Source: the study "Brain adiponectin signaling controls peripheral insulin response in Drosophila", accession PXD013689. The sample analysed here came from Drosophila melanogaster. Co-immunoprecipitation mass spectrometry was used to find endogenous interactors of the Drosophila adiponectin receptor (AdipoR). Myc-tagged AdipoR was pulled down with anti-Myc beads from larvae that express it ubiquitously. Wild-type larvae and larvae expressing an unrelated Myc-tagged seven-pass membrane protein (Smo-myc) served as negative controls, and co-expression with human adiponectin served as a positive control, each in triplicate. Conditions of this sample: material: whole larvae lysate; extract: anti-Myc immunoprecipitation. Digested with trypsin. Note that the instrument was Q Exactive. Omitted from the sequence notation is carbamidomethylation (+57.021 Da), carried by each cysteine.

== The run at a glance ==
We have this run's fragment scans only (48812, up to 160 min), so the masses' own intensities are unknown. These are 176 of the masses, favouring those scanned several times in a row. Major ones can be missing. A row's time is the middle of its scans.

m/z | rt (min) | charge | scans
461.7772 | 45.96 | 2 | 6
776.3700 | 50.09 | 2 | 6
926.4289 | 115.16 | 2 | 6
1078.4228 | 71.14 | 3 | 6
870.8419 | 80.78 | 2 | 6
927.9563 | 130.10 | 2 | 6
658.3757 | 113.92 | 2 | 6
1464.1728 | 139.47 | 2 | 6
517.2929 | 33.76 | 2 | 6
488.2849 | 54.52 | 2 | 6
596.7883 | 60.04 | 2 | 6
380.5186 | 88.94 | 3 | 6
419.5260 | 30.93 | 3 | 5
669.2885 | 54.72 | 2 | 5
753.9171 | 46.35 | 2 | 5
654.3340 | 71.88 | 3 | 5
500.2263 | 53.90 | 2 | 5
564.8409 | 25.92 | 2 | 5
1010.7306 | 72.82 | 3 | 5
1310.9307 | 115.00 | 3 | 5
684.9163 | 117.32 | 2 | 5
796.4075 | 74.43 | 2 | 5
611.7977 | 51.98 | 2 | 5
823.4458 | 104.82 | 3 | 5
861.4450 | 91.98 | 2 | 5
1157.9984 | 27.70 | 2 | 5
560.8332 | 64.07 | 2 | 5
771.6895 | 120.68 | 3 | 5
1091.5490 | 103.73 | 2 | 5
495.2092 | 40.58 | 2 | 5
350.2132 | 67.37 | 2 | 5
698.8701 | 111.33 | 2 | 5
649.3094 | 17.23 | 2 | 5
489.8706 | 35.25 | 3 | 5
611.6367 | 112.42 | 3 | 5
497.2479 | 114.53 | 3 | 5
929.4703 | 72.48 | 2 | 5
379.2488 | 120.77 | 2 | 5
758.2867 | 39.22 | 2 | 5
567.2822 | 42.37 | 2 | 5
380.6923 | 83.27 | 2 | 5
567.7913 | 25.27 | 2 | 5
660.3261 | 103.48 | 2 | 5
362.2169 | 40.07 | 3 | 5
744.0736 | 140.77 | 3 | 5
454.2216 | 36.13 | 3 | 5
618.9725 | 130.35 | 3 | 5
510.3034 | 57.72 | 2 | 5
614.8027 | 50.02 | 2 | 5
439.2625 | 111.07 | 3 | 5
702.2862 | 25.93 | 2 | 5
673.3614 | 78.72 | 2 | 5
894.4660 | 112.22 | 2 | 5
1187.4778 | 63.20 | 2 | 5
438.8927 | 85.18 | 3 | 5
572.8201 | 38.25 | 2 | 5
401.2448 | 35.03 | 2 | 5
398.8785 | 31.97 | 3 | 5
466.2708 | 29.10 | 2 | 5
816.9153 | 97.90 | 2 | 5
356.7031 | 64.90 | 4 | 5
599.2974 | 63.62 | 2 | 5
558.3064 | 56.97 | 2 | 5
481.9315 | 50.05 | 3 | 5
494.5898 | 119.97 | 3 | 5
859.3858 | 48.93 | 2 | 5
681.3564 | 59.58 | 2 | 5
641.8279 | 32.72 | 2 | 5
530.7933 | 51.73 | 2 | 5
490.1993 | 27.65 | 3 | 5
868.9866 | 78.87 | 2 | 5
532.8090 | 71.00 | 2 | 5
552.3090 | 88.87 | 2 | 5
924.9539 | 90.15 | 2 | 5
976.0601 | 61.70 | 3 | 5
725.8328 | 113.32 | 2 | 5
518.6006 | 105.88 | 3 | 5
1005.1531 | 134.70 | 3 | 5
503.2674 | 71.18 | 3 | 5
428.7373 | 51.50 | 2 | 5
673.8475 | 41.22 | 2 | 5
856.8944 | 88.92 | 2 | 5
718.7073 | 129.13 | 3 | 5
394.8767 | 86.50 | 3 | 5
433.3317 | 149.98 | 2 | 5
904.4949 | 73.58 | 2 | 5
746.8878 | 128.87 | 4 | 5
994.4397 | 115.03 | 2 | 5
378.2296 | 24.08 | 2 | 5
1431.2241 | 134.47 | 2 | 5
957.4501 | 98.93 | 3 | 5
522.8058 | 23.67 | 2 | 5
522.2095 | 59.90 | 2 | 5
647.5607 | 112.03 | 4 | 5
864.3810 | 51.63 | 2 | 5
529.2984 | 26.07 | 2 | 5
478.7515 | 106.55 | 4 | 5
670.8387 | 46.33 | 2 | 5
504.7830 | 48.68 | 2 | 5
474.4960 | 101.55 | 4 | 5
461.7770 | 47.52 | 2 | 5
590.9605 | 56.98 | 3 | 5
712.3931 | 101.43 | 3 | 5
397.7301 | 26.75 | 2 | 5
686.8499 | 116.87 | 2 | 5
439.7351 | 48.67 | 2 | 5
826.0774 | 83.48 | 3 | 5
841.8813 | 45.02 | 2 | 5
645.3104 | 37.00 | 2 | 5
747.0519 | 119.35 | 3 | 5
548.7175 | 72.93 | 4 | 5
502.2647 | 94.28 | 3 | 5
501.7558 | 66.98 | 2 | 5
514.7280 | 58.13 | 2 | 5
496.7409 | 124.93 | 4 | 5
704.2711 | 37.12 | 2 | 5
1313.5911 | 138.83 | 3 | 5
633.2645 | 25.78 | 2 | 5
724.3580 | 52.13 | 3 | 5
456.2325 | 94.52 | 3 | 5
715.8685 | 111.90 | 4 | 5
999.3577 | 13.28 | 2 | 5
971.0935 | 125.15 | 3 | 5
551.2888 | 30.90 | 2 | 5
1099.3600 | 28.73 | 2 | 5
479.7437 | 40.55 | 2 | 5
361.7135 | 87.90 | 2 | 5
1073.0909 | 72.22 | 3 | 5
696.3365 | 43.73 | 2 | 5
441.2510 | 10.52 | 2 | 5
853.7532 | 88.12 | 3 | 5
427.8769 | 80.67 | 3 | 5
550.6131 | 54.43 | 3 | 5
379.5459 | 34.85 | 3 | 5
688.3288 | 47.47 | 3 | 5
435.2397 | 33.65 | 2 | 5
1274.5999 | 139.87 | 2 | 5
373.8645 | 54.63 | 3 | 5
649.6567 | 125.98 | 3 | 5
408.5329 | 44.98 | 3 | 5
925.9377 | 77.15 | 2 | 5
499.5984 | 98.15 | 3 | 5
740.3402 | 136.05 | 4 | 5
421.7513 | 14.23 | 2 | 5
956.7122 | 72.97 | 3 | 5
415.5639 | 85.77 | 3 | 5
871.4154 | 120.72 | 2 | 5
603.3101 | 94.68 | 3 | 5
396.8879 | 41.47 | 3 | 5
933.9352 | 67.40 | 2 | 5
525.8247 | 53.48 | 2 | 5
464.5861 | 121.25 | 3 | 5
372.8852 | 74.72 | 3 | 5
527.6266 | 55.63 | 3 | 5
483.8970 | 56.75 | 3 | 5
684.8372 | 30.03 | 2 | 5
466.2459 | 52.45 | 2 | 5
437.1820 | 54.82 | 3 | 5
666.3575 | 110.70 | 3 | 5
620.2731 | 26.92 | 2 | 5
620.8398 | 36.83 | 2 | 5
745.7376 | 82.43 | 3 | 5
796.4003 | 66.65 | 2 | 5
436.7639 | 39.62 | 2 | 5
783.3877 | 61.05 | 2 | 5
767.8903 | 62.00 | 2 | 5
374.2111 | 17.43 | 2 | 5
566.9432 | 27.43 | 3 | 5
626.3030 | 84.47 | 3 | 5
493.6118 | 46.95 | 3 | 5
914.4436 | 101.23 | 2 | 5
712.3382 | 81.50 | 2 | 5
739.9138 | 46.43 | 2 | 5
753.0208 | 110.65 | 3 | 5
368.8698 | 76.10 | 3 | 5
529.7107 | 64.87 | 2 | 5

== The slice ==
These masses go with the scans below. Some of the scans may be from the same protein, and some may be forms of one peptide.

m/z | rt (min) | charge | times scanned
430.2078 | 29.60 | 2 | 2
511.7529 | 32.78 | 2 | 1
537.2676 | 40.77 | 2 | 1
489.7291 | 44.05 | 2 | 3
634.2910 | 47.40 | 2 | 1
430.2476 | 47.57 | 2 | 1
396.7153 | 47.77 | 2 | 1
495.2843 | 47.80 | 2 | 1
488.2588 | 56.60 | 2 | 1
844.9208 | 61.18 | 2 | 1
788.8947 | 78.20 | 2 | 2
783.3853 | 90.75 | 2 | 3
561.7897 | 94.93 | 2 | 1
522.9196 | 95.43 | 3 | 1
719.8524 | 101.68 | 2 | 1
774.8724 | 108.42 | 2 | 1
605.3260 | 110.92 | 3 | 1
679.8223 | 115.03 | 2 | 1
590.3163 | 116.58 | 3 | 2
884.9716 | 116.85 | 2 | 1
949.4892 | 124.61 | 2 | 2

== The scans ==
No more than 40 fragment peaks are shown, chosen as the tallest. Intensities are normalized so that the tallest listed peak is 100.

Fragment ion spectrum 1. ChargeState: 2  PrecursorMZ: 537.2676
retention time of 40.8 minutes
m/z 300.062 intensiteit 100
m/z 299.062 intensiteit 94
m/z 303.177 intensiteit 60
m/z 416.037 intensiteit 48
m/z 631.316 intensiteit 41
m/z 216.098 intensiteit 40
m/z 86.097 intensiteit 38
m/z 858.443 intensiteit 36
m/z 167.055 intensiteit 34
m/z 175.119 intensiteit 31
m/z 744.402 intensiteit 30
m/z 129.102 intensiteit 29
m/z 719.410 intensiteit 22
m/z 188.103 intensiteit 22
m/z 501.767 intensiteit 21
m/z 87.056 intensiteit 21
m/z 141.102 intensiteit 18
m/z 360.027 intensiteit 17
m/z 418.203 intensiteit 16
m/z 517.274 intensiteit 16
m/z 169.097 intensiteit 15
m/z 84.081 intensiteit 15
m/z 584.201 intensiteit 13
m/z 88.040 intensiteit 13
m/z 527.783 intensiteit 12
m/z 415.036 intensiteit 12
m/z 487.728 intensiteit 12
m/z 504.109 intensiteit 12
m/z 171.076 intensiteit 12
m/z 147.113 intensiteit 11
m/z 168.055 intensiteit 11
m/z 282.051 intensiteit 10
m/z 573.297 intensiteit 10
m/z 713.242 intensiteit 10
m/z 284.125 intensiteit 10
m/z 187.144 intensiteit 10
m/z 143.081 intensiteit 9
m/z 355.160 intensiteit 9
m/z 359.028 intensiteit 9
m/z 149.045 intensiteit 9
Peak assignments:
- 175.119: y1
- 303.177: y2
- 418.203: y3
- 517.274: y4
- 631.316: y5
- 744.402: y6
- 858.443: y7
- 216.098: b2
- 87.056: a1
- 188.103: a2
- 86.097: imm L/I
- 88.040: imm D
Call: NTNLNVDQR
Est. probability: 0.90

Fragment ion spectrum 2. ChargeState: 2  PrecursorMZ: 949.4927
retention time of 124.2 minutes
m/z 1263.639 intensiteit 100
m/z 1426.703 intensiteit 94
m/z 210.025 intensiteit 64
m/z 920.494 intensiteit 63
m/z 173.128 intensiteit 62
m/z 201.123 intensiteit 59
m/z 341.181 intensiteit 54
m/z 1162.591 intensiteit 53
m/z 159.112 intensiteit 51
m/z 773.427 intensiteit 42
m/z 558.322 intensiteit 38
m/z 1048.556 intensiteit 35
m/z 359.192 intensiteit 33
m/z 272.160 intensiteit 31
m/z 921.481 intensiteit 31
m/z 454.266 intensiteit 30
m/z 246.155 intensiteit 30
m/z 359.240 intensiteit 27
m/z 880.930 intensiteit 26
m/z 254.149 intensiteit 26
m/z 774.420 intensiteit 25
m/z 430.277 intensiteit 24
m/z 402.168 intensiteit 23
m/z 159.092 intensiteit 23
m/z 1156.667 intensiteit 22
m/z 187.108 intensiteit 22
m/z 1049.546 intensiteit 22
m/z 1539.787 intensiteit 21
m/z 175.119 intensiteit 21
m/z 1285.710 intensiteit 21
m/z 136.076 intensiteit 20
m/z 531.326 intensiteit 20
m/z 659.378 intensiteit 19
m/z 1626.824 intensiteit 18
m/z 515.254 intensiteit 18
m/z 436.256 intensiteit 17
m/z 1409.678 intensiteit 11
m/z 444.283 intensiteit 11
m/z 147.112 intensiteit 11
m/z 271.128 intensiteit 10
Peak assignments:
- 175.119: y1
- 246.155: y2
- 359.240: y3
- 430.277: y4
- 531.326: y5
- 659.378: y6
- 773.427: y7
- 920.494: y8
- 1048.556: y9
- 1162.591: y10
- 1263.639: y11
- 1426.703: y12
- 1539.787: y13
- 1626.824: y14
- 201.123: b2
- 272.160: b3
- 359.192: b4
- 1409.678: y12-NH3
- 254.149: b3-H2O
- 341.181: b4-H2O
- 454.266: b5-H2O
- 173.128: a2
- 136.076: imm Y
Call: SIASLYTNQFNQTALAR
Est. probability: 0.99

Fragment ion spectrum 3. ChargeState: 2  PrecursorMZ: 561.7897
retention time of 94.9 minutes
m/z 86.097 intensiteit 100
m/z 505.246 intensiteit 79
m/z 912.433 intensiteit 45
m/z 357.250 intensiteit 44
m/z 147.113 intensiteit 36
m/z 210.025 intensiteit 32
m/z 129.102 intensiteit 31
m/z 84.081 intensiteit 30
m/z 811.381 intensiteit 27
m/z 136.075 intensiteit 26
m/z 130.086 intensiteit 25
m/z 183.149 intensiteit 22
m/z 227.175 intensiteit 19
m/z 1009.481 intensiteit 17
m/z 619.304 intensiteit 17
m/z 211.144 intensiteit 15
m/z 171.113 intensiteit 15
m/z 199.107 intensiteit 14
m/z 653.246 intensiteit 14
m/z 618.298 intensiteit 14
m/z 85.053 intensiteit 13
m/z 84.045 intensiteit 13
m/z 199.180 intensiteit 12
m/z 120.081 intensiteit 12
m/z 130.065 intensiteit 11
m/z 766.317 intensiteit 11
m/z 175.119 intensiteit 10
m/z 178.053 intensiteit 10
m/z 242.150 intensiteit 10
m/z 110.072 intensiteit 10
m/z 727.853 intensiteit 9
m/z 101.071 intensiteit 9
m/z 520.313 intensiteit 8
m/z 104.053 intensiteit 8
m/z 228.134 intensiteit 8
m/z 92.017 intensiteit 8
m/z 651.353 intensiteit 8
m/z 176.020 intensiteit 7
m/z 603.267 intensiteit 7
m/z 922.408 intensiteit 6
Peak assignments:
- 147.113: y1
- 357.250: y3
- 520.313: y4
- 651.353: y5
- 811.381: y6
- 912.433: y7
- 1009.481: y8
- 505.246: y8(2+)
- 211.144: b2
- 603.267: b5
- 129.102: y1-H2O
- 130.086: y1-NH3
- 183.149: a2
- 171.113: internal PT-CO
- 199.107: internal PT
- 653.246: internal PTCMY
- 84.081: imm K-NH3
- 86.097: imm L/I
- 104.053: imm M
- 136.075: imm Y
Call: LPTCMYPLK
Est. probability: 0.99

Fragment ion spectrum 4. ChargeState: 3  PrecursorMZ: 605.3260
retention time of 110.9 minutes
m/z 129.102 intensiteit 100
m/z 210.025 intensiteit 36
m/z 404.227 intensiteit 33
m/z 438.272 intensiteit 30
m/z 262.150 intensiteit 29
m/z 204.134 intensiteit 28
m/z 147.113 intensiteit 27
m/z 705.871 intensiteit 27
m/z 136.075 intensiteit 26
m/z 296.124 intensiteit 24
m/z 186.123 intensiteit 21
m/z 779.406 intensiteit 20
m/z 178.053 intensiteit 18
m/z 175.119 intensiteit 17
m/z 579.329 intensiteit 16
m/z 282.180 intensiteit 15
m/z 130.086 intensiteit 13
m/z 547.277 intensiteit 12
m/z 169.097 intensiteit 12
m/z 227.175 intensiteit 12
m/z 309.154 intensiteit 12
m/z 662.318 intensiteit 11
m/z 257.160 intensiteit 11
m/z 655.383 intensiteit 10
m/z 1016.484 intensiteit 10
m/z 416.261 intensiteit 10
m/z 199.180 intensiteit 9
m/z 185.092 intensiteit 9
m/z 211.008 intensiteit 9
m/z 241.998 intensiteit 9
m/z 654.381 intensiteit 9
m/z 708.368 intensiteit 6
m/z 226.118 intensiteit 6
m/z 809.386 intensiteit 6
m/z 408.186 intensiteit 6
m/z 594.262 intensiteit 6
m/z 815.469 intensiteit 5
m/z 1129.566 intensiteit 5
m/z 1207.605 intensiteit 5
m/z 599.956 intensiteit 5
Peak assignments:
- 147.113: y1
- 204.134: y2
- 1016.484: y9
- 1129.566: y10
- 705.871: y13(2+)
- 779.406: y14(2+)
- 257.160: b3
- 404.227: b4
- 129.102: y1-H2O
- 130.086: y1-NH3
- 186.123: y2-H2O
- 282.180: internal PAL
Call: AGKFPALLSHQESMIGK
Est. probability: 0.90

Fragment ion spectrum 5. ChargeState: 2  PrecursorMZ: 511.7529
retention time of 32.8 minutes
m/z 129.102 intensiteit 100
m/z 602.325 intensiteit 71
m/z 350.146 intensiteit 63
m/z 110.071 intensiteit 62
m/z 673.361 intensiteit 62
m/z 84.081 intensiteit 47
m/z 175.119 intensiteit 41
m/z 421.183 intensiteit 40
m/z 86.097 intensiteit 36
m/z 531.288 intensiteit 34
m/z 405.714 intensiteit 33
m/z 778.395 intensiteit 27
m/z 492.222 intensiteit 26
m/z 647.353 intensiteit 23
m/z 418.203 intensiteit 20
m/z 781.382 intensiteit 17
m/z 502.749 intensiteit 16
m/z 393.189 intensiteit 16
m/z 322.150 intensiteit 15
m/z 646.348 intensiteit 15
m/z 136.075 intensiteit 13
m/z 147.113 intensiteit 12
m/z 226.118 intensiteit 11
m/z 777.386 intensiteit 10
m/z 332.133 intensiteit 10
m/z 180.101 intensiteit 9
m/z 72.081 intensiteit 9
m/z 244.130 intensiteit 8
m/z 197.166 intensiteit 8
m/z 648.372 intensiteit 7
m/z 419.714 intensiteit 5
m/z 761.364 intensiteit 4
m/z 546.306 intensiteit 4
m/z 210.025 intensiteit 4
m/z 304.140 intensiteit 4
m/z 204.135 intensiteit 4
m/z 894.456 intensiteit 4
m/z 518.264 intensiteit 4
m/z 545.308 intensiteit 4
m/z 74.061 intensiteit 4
Peak assignments:
- 175.119: y1
- 418.203: y3
- 531.288: y4
- 602.325: y5
- 673.361: y6
- 405.714: y7(2+)
- 350.146: b3
- 421.183: b4
- 492.222: b5
- 332.133: b3-H2O
- 322.150: a3
- 393.189: a4
- 502.749: parent-H2O(2+)
- 74.061: imm T
- 86.097: imm L/I
- 110.071: imm H
Call: (pyro)-QTHAAIQDR
Est. probability: 0.99

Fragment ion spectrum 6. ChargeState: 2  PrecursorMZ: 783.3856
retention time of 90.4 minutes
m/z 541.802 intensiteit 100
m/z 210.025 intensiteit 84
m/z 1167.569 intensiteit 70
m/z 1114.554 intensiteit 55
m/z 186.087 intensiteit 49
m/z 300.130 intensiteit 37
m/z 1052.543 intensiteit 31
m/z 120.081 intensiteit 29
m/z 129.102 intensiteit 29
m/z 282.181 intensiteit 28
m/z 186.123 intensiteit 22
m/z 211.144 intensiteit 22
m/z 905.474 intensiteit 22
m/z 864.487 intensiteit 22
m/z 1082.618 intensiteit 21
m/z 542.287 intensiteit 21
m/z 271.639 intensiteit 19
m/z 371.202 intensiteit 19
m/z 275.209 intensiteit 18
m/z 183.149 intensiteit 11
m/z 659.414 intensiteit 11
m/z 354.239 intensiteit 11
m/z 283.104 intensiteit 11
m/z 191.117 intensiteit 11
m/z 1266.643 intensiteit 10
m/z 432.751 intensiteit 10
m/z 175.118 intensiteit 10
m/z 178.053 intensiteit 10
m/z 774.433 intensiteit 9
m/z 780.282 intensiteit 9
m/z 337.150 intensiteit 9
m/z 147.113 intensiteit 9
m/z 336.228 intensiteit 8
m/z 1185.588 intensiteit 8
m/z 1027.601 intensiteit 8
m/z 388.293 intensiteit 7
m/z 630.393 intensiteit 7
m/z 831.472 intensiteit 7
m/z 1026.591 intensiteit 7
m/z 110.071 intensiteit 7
Peak assignments:
- 147.113: y1
- 275.209: y2
- 388.293: y3
- 659.414: y6
- 774.433: y7
- 905.474: y8
- 1052.543: y9
- 1167.569: y10
- 1266.643: y11
- 186.087: b2
- 300.130: b3
- 129.102: y1-H2O
- 283.104: b3-NH3
- 120.081: imm F
Call: ANNVDFMDAEALKK
Est. probability: 0.99

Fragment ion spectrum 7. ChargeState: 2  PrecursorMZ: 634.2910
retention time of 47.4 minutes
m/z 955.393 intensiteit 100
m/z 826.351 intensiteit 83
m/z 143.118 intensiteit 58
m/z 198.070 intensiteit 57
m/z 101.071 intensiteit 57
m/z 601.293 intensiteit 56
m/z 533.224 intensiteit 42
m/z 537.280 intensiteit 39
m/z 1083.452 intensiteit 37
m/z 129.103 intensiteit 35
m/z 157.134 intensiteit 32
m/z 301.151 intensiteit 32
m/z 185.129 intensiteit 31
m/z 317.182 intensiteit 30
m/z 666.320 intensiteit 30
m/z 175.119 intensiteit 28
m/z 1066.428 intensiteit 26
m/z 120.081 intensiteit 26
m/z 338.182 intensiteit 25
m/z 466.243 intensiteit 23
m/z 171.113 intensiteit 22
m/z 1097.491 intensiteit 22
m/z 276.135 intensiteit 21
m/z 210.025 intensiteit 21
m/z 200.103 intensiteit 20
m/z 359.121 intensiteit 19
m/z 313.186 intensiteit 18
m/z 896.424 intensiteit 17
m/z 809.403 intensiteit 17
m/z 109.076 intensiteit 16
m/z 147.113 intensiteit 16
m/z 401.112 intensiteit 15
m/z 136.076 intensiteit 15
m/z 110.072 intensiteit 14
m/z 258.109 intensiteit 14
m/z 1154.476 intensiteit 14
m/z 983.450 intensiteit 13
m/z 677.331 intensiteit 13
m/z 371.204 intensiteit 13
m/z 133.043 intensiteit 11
Peak assignments:
- 175.119: y1
- 338.182: y2
- 466.243: y3
- 537.280: y4
- 666.320: y5
- 826.351: y6
- 955.393: y7
- 1083.452: y8
- 185.129: b2
- 313.186: b3
- 1066.428: y8-NH3
- 533.224: y8-H2O(2+)
- 157.134: a2
- 200.103: internal AQ
- 258.109: internal QE
- 101.071: imm Q
- 133.043: imm C(cam)
- 136.076: imm Y
Call: LAQECEAQYR
Est. probability: 0.99

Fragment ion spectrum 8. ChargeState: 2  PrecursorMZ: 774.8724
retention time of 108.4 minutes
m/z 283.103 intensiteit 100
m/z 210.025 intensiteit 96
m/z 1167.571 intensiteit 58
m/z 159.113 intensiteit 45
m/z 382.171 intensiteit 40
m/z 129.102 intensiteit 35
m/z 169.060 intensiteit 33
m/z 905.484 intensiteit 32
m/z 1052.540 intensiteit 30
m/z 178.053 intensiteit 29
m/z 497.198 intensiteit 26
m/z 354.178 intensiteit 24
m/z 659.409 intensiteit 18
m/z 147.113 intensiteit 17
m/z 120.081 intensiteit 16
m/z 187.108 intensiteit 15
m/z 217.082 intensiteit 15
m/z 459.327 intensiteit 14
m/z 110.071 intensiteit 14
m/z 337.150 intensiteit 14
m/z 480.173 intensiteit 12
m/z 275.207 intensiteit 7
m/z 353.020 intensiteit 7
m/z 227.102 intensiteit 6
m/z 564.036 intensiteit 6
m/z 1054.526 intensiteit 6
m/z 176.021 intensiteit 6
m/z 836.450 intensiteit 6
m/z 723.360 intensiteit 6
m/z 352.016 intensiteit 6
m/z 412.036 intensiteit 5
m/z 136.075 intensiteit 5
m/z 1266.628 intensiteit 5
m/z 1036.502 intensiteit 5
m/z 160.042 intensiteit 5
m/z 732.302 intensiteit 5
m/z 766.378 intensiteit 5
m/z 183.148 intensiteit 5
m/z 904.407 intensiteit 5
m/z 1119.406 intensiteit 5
Against scan 6, the neutral mass is about 17.03 Da lighter. The peaks in common include that scan's y1, y2, y6, y9, y10 and y11. Shifted by that mass: scan 6's b2 to 169.060, b3 to 283.103.
Peak assignments:
- 147.113: y1
- 275.207: y2
- 459.327: y4
- 659.409: y6
- 1052.540: y9
- 1167.571: y10
- 1266.628: y11
- 169.060: b2
- 283.103: b3
- 382.171: b4
- 497.198: b5
- 129.102: y1-H2O
- 480.173: b5-NH3
- 354.178: a4
- 120.081: imm F
Call: AN(-nh3)NVDFMDAEALKK
Est. probability: 0.65
Runners-up: ANN(-nh3)VDFMDAEALKK (prob. 0.10)
These differ only in where the modification sits.

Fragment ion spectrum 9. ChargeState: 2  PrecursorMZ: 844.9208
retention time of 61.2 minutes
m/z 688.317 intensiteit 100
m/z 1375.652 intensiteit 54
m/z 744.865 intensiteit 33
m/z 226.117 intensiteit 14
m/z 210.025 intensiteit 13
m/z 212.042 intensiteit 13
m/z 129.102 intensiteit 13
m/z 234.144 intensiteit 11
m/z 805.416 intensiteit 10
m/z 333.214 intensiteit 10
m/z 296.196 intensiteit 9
Peak assignments:
- 234.144: y2
- 333.214: y3
- 805.416: y8
- 1375.652: y13
- 688.317: y13(2+)
- 744.865: y14(2+)
- 129.102: y1-H2O
- 296.196: b3-H2O
- 226.117: internal PQ
Call: ISLPQSEEGKGDDVSK
Est. probability: 0.90

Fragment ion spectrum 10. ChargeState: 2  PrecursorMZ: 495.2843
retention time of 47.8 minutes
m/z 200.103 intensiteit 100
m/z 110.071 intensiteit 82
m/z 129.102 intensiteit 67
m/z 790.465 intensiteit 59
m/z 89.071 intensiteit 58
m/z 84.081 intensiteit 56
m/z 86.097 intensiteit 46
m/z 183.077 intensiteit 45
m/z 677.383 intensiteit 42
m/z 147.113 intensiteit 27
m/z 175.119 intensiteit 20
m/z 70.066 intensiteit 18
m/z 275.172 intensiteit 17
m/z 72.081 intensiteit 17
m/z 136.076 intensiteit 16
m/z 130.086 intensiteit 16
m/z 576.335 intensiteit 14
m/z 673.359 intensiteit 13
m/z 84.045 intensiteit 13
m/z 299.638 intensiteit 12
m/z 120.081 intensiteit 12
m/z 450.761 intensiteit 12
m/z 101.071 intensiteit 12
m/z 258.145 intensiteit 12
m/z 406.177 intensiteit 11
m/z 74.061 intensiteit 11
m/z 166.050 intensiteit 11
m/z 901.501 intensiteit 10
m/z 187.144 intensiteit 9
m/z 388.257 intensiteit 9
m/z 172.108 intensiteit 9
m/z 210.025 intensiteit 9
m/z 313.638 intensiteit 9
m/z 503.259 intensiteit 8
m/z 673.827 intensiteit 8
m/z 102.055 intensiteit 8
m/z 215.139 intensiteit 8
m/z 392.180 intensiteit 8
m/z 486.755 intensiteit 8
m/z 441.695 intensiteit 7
Peak assignments:
- 147.113: y1
- 275.172: y2
- 388.257: y3
- 576.335: y5
- 677.383: y6
- 790.465: y7
- 200.103: b2
- 129.102: y1-H2O
- 130.086: y1-NH3
- 258.145: y2-NH3
- 901.501: y8-NH3
- 450.761: y8-H2O(2+)
- 183.077: b2-NH3
- 172.108: a2
- 187.144: internal LT-CO
- 215.139: internal LT
- 74.061: imm T
- 84.045: imm Q-NH3
- 84.081: imm K-NH3
- 86.097: imm L/I
- 101.071: imm Q
Call: AQLTSTLQK
Est. probability: 0.99

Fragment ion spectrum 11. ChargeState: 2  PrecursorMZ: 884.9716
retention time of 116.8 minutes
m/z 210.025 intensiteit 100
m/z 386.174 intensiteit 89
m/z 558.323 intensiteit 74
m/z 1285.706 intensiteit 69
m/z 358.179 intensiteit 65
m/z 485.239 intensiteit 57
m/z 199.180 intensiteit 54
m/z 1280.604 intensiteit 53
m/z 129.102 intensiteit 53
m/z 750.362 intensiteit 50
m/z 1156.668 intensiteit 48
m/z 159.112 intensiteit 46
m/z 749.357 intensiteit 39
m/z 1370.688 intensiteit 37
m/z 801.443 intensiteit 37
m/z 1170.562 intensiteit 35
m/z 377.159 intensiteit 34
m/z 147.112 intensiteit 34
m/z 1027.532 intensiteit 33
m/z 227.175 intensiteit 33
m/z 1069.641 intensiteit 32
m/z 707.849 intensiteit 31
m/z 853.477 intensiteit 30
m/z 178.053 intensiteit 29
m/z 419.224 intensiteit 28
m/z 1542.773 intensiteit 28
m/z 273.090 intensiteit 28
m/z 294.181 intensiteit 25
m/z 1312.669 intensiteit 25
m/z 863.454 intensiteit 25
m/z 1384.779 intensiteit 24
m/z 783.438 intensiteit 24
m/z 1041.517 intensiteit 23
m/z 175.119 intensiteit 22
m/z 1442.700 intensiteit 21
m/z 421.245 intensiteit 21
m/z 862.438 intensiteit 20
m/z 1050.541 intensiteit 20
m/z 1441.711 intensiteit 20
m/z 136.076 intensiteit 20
Peak assignments:
- 147.112: y1
- 783.438: y7
- 1041.517: y9
- 1170.562: y10
- 1370.688: y12
- 1441.711: y13
- 1542.773: y14
- 227.175: b2
- 129.102: y1-H2O
- 199.180: a2
Call: LITASLEEEGLEHLSK
Est. probability: 0.90

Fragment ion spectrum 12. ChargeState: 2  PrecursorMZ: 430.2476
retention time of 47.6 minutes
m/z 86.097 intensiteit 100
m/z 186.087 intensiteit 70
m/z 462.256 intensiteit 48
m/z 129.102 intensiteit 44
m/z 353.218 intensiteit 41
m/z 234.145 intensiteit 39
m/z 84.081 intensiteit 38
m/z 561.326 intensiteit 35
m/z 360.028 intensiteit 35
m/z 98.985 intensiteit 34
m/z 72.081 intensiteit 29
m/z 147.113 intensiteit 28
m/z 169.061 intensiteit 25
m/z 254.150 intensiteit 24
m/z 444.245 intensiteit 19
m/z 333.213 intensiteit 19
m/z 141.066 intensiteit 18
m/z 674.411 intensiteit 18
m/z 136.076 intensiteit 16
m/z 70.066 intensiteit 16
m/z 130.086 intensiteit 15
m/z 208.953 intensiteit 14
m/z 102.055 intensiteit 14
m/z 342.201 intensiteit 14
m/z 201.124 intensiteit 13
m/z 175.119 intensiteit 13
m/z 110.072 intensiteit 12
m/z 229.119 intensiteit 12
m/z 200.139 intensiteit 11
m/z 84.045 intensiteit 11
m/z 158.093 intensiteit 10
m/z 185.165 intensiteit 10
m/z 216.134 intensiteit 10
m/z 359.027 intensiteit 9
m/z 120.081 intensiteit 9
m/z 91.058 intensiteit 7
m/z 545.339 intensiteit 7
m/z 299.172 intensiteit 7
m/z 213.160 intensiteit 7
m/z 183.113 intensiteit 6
Peak assignments:
- 147.113: y1
- 234.145: y2
- 333.213: y3
- 462.256: y4
- 561.326: y5
- 674.411: y6
- 186.087: b2
- 299.172: b3
- 129.102: y1-H2O
- 130.086: y1-NH3
- 216.134: y2-H2O
- 444.245: y4-H2O
- 169.061: b2-NH3
- 158.093: a2
- 185.165: internal LV-CO
- 201.124: internal VE-CO
- 213.160: internal LV
- 229.119: internal VE
- 342.201: internal LVE
- 72.081: imm V
- 84.045: imm E-H2O
- 84.081: imm K-NH3
- 86.097: imm L/I
- 102.055: imm E
Call: ANLVEVSK
Est. probability: 0.99

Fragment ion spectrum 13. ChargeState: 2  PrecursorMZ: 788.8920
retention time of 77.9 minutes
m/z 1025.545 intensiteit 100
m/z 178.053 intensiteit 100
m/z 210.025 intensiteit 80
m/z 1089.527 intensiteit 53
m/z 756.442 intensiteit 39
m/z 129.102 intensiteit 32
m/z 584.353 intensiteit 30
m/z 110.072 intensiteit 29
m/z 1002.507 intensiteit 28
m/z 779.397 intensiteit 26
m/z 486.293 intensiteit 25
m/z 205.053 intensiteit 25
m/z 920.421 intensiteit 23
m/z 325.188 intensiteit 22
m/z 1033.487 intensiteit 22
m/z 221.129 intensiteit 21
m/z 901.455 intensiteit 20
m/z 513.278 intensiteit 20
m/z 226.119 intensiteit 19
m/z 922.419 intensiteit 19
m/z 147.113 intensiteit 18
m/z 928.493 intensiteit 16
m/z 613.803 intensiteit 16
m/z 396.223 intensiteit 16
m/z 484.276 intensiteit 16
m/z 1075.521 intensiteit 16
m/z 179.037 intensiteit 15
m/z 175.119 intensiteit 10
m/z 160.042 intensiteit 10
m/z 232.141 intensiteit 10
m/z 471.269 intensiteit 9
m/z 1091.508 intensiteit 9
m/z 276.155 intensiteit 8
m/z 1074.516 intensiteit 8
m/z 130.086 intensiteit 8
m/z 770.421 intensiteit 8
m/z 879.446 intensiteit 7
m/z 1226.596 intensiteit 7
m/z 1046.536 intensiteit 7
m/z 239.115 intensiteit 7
Peak assignments:
- 175.119: y1
- 471.269: y5
- 584.353: y6
- 770.421: y8
- 901.455: y9
- 1002.507: y10
- 1089.527: y11
- 1226.596: y12
- 613.803: y12(2+)
- 221.129: a2
- 226.119: internal GPA
- 110.072: imm H
Call: TFTHSTMADIGPAAR isolated at M+1
Est. probability: 0.90

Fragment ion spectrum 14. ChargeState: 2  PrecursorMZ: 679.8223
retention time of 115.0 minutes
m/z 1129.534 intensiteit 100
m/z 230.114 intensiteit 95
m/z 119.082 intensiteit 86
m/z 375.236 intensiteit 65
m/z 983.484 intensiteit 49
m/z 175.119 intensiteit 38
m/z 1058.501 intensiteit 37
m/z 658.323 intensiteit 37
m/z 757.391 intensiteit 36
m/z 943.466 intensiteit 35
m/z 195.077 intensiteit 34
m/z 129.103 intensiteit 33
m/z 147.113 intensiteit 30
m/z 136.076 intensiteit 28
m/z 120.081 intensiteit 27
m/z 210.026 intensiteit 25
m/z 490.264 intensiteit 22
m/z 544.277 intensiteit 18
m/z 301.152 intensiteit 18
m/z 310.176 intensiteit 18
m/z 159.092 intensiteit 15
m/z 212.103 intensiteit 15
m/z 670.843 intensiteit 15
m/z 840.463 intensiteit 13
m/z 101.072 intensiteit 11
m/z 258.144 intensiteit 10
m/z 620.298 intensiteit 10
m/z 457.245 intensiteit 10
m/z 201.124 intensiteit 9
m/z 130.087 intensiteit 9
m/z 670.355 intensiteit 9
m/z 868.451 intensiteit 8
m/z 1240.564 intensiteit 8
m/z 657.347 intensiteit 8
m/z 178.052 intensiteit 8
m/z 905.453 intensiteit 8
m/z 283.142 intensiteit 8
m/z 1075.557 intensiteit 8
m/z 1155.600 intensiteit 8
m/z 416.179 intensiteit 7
Peak assignments:
- 147.113: y1
- 310.176: y2
- 457.245: y3
- 544.277: y4
- 658.323: y5
- 757.391: y6
- 943.466: y7
- 1058.501: y8
- 1129.534: y9
- 230.114: b2
- 301.152: b3
- 416.179: b4
- 129.103: y1-H2O
- 130.087: y1-NH3
- 1240.564: y10-NH3
- 620.298: y10-H2O(2+)
- 212.103: b2-H2O
- 283.142: b3-H2O
- 101.072: imm Q
- 120.081: imm F
- 136.076: imm Y
- 159.092: imm W
Call: TQADWVNSFYK
Est. probability: 0.99

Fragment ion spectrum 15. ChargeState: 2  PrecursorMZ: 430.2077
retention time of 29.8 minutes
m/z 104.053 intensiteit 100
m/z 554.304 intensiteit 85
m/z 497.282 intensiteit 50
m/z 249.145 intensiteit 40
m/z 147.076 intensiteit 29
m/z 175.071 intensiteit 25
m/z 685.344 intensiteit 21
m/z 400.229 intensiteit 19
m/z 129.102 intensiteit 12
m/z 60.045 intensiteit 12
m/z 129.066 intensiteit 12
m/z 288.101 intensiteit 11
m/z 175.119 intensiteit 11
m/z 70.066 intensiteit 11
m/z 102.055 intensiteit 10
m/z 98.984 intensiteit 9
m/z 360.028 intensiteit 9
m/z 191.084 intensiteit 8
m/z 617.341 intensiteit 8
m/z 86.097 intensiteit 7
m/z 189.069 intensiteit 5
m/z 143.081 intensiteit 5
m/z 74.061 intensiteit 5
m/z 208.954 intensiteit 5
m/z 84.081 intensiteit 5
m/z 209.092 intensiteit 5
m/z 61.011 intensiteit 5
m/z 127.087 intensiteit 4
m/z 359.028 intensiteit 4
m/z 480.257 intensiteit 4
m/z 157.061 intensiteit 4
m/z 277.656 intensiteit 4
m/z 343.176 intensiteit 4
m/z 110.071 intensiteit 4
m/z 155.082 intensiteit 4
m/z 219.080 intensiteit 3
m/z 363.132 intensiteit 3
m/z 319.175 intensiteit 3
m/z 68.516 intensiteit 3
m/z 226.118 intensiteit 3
Peak assignments:
- 175.119: y1
- 400.229: y3
- 497.282: y4
- 249.145: y4(2+)
- 554.304: y5
- 277.656: y5(2+)
- 685.344: y6
- 343.176: y6(2+)
- 175.071: b2
- 363.132: b4
- 480.257: y4-NH3
- 157.061: b2-H2O
- 288.101: b3-H2O
- 60.045: a1
- 147.076: a2
- 127.087: internal GP-CO
- 155.082: internal GP
- 189.069: internal MG
- 191.084: internal SM-CO
- 219.080: internal SM
- 226.118: internal PQ
- 70.066: imm P
- 104.053: imm M
Call: SSMGPPQR
Est. probability: 0.99

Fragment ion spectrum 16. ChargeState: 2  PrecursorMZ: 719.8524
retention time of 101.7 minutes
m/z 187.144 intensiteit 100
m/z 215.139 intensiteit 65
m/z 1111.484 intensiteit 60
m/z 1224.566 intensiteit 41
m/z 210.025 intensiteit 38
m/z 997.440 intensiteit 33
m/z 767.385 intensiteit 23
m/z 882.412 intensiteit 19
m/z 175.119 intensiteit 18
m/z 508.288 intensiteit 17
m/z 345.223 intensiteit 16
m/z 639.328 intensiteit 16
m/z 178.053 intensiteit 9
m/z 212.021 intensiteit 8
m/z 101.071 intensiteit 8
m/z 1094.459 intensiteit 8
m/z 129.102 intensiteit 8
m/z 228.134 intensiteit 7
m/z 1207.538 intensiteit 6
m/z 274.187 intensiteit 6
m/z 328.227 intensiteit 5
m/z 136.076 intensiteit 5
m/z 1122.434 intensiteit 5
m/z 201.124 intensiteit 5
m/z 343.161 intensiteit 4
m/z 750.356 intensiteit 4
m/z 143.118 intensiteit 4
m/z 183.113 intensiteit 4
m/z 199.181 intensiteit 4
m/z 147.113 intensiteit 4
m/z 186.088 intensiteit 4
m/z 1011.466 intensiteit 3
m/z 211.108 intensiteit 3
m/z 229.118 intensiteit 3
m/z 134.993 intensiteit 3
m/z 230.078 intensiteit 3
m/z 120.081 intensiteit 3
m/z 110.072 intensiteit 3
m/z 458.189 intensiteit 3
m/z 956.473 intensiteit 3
Peak assignments:
- 175.119: y1
- 274.187: y2
- 345.223: y3
- 508.288: y4
- 639.328: y5
- 767.385: y6
- 882.412: y7
- 997.440: y8
- 1111.484: y9
- 1224.566: y10
- 215.139: b2
- 328.227: b3
- 750.356: y6-NH3
- 1094.459: y9-NH3
- 1207.538: y10-NH3
- 187.144: a2
- 228.134: internal LN
- 230.078: internal ND
- 343.161: internal LND
- 458.189: internal LNDD
- 101.071: imm Q
- 136.076: imm Y
Call: TLLNDDQMYAVR
Est. probability: 0.99

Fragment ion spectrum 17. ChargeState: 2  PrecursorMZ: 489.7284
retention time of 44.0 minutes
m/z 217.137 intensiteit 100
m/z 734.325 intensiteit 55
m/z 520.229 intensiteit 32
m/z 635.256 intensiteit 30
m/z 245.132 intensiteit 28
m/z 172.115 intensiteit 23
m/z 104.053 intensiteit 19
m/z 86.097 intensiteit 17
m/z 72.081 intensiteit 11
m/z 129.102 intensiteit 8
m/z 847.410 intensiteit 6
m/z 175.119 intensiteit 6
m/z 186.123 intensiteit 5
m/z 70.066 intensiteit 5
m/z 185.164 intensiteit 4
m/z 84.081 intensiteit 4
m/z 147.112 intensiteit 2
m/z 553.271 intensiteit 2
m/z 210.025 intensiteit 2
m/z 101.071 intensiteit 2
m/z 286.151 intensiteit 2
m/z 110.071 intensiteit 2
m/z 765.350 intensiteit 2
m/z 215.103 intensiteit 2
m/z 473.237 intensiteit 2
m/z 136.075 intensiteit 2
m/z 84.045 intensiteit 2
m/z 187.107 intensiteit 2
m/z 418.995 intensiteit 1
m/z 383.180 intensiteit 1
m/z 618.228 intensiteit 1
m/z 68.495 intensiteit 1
Peak assignments:
- 175.119: y1
- 520.229: y4
- 635.256: y5
- 734.325: y6
- 847.410: y7
- 245.132: b2
- 286.151: y2-NH3
- 618.228: y5-NH3
- 217.137: a2
- 187.107: internal VD-CO
- 215.103: internal VD
- 72.081: imm V
- 84.045: imm Q-NH3
- 86.097: imm L/I
- 101.071: imm Q
- 104.053: imm M
Call: MIVDGCQR
Est. probability: 0.99

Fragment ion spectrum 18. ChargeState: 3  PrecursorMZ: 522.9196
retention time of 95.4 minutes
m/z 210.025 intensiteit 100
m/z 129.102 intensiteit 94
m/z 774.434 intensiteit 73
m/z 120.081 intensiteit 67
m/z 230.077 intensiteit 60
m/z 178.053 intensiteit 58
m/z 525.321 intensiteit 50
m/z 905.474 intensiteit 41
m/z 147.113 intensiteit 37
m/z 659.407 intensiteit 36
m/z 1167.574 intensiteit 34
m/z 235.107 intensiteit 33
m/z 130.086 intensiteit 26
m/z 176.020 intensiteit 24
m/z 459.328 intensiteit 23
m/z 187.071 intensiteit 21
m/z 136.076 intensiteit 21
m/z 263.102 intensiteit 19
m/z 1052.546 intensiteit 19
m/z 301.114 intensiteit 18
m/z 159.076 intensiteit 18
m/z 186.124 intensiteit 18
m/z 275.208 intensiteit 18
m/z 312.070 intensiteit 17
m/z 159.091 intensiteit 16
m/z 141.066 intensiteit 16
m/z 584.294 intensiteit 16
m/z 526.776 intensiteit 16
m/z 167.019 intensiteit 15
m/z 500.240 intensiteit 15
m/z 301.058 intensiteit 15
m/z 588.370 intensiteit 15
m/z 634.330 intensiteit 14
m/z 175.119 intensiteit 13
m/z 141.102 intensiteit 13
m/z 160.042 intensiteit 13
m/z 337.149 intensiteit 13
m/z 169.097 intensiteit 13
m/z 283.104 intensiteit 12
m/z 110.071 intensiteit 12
Compared with scan 6, this peptide measures about 0.98 Da heavier. Shared peaks include scan 6's y1, y2, y6, y7, y8, y9 and y10. Shifted by that mass: scan 6's b2 to 187.071, b3 to 301.114.
Peak assignments:
- 147.113: y1
- 275.208: y2
- 459.328: y4
- 588.370: y5
- 659.407: y6
- 774.434: y7
- 905.474: y8
- 1052.546: y9
- 526.776: y9(2+)
- 1167.574: y10
- 584.294: y10(2+)
- 187.071: b2
- 301.114: b3
- 129.102: y1-H2O
- 130.086: y1-NH3
- 283.104: b3-H2O
- 159.076: a2
- 230.077: internal N(deam)N
- 235.107: internal DF-CO
- 263.102: internal DF
- 120.081: imm F
Call: AN(deam)NVDFMDAEALKK
Est. probability: 0.95

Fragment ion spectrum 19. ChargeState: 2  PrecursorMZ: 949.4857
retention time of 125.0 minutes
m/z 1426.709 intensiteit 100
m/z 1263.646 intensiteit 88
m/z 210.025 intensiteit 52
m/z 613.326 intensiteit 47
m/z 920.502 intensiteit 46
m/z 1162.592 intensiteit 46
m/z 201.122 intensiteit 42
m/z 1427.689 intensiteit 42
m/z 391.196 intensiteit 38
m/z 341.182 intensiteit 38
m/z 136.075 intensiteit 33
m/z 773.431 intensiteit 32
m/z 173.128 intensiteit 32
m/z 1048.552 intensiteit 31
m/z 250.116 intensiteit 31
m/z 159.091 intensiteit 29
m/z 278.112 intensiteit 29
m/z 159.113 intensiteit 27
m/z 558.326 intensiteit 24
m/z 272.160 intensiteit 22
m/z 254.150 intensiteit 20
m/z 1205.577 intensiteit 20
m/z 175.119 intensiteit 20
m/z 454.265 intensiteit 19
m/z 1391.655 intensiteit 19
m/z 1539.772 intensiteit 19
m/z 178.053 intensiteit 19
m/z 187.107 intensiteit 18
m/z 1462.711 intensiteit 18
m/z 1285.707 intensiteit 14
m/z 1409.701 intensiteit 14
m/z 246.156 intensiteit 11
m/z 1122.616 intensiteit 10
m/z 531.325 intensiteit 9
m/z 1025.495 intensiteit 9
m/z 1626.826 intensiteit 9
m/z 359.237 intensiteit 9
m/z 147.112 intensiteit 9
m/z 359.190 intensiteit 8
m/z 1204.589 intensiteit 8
The same precursor as scan 2. Recurring here: scan 2's y5, y7, y8, y9, y10, y11, y12 and y14.
Peak assignments:
- 175.119: y1
- 246.156: y2
- 359.237: y3
- 531.325: y5
- 773.431: y7
- 920.502: y8
- 1048.552: y9
- 1162.592: y10
- 1263.646: y11
- 1426.709: y12
- 1626.826: y14
- 201.122: b2
- 272.160: b3
- 359.190: b4
- 1409.701: y12-NH3
- 254.150: b3-H2O
- 341.182: b4-H2O
- 454.265: b5-H2O
- 173.128: a2
- 136.075: imm Y
Call: SIASLYTNQFNQTALAR
Est. probability: 0.90

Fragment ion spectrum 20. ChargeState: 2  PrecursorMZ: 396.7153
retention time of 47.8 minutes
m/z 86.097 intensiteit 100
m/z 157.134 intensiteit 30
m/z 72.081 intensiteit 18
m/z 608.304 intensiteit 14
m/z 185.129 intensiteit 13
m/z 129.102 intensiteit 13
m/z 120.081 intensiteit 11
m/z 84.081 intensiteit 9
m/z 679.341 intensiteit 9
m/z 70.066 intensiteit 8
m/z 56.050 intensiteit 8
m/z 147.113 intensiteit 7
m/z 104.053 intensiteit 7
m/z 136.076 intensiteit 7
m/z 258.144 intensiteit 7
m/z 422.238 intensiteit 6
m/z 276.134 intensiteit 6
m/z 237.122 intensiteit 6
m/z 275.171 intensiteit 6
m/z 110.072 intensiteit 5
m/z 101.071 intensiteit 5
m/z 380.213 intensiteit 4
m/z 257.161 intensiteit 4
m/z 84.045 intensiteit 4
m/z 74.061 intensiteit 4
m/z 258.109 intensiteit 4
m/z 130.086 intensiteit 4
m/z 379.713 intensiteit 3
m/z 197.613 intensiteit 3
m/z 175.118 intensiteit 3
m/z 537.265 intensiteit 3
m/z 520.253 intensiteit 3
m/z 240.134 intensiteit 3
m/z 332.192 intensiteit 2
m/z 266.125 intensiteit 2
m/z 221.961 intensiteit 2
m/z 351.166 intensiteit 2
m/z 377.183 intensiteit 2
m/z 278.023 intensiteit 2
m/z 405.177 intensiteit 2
Peak assignments:
- 147.113: y1
- 275.171: y2
- 422.238: y3
- 537.265: y4
- 608.304: y5
- 679.341: y6
- 185.129: b2
- 129.102: y1-H2O
- 130.086: y1-NH3
- 257.161: y2-H2O
- 258.144: y2-NH3
- 157.134: a2
- 258.109: internal AAD
- 276.134: internal FQ
- 405.177: internal AADF
- 84.045: imm Q-NH3
- 84.081: imm K-NH3
- 86.097: imm L/I
- 101.071: imm Q
- 120.081: imm F
Call: LAADFQK
Est. probability: 0.99

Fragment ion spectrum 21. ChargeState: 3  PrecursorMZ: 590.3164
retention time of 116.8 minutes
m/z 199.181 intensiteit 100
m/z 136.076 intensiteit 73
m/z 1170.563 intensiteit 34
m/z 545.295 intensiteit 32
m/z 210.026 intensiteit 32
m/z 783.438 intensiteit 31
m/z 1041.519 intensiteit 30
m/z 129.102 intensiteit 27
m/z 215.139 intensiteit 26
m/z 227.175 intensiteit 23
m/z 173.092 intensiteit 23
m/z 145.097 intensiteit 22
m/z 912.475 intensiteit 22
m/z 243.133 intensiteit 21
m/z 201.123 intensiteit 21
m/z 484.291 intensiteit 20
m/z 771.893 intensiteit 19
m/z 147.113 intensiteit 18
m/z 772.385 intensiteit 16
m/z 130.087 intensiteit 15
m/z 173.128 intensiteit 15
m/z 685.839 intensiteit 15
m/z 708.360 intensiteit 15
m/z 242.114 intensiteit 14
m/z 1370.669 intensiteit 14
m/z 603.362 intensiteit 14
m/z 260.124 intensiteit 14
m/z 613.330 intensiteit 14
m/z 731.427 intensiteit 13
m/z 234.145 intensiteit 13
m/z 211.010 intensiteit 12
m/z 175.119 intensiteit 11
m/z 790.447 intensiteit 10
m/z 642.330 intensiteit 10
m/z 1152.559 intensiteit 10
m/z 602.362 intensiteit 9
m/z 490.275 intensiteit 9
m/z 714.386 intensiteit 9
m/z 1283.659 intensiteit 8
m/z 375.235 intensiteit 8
The same neutral mass as scan 11, in a different charge state and at about the same time. Shared peaks include that scan's b2, y1, y7, y9, y10 and y12.
Peak assignments:
- 147.113: y1
- 234.145: y2
- 484.291: y4
- 613.330: y5
- 783.438: y7
- 912.475: y8
- 1041.519: y9
- 1170.563: y10
- 1283.659: y11
- 642.330: y11(2+)
- 1370.669: y12
- 685.839: y12(2+)
- 771.893: y14(2+)
- 227.175: b2
- 129.102: y1-H2O
- 130.087: y1-NH3
- 1152.559: y10-H2O
- 199.181: a2
- 145.097: internal TA-CO
- 173.092: internal TA
- 173.128: internal SL-CO
- 201.123: internal SL
- 215.139: internal IT
- 242.114: internal TAS-H2O
- 243.133: internal LE
- 260.124: internal TAS
Call: LITASLEEEGLEHLSK
Est. probability: 0.99

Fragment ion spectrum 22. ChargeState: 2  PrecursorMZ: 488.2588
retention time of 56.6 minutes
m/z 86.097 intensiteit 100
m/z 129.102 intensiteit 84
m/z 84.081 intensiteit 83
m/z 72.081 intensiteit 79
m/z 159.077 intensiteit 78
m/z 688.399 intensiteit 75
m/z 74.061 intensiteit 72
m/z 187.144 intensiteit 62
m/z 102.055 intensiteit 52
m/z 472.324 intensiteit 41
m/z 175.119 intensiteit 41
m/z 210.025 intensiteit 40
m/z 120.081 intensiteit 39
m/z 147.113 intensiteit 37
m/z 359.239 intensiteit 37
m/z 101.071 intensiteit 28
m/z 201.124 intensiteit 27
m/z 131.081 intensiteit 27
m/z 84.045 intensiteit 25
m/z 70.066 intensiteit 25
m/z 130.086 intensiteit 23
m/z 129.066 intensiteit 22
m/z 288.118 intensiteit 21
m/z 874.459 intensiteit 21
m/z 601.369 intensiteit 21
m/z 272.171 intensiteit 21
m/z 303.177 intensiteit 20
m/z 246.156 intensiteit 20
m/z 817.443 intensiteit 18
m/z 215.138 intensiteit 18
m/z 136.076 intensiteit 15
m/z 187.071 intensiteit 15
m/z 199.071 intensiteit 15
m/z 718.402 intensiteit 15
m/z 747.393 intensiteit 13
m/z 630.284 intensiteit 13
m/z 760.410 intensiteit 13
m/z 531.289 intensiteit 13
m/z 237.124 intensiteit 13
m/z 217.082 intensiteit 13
Peak assignments:
- 175.119: y1
- 246.156: y2
- 359.239: y3
- 472.324: y4
- 601.369: y5
- 688.399: y6
- 817.443: y7
- 874.459: y8
- 159.077: b2
- 288.118: b3
- 74.061: a1
- 131.081: a2
- 187.071: internal GE
- 199.071: internal ES-H2O
- 217.082: internal ES
- 84.045: imm E-H2O
- 86.097: imm L/I
- 102.055: imm E
Call: TGESEILAR
Est. probability: 0.99

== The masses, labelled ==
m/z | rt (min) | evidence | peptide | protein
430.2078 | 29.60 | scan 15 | SSMGPPQR | RpL10Ab
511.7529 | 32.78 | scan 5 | (pyro)-QTHAAIQDR | Ufl1
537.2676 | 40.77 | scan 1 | NTNLNVDQR | Ufl1
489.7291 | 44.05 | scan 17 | MIVDGCQR | Daao2
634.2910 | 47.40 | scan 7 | LAQECEAQYR | Ufl1
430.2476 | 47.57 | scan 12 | ANLVEVSK | Ufl1
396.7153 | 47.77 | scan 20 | LAADFQK | Ufl1
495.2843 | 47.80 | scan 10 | AQLTSTLQK | Ufl1
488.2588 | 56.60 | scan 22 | TGESEILAR | LD21269p (Q9VSI1)
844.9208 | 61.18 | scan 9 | ISLPQSEEGKGDDVSK | LD21269p (Q9VSI1)
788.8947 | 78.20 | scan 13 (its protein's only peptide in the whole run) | TFTHSTMADIGPAAR isolated at M+1 | AIMP2 (rests on one peptide)
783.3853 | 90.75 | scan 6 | ANNVDFMDAEALKK | RpL10Ab
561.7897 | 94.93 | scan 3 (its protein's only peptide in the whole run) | LPTCMYPLK | AIMP2 (rests on one peptide)
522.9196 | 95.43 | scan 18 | AN(deam)NVDFMDAEALKK | RpL10Ab
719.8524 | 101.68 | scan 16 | TLLNDDQMYAVR | Daao2
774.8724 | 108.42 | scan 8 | AN(-nh3)NVDFMDAEALKK (uncertain) | RpL10Ab, if the peptide is right
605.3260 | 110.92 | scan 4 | AGKFPALLSHQESMIGK | RpL10Ab
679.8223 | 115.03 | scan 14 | TQADWVNSFYK | Ufl1
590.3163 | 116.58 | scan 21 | LITASLEEEGLEHLSK | Ufl1
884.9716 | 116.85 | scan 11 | LITASLEEEGLEHLSK | Ufl1
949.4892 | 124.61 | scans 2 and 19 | SIASLYTNQFNQTALAR | Ufl1

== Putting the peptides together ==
- Scans 1, 2, 5, 7, 10, 11, 12, 14, 19, 20 and 21: 9 peptides of E3 UFM1-protein ligase 1 homolog (Ufl1, Q9VI55). These scans cover residues 11-26, 77-84, 248-258, 494-526, 541-549, 605-613 and 616-625 of its 782 residues.
- Scans 3 and 13: 2 peptides of Probable aminoacyl tRNA synthase complex-interacting multifunctional protein 2 (AIMP2, Q9VUR3). These scans cover residues 15-23 and 169-183 of its 334 residues.
- Scans 4, 6, 15 and 18: 3 peptides of Large ribosomal subunit protein uL1 (RpL10Ab, Q9VTP4). These scans cover residues 79-92, 131-147 and 208-215 of its 217 residues. Scan 8 may belong here too.
- Scans 9 and 22: 2 peptides of LD21269p (Dmel\CG7182, Q9VSI1). These scans cover residues 445-460 and 469-477 of its 513 residues.
- Scans 16 and 17: 2 peptides of D-amino acid oxidase 2, isoform A (Daao2, Q9VM80). These scans cover residues 199-210 and 264-271 of its 341 residues.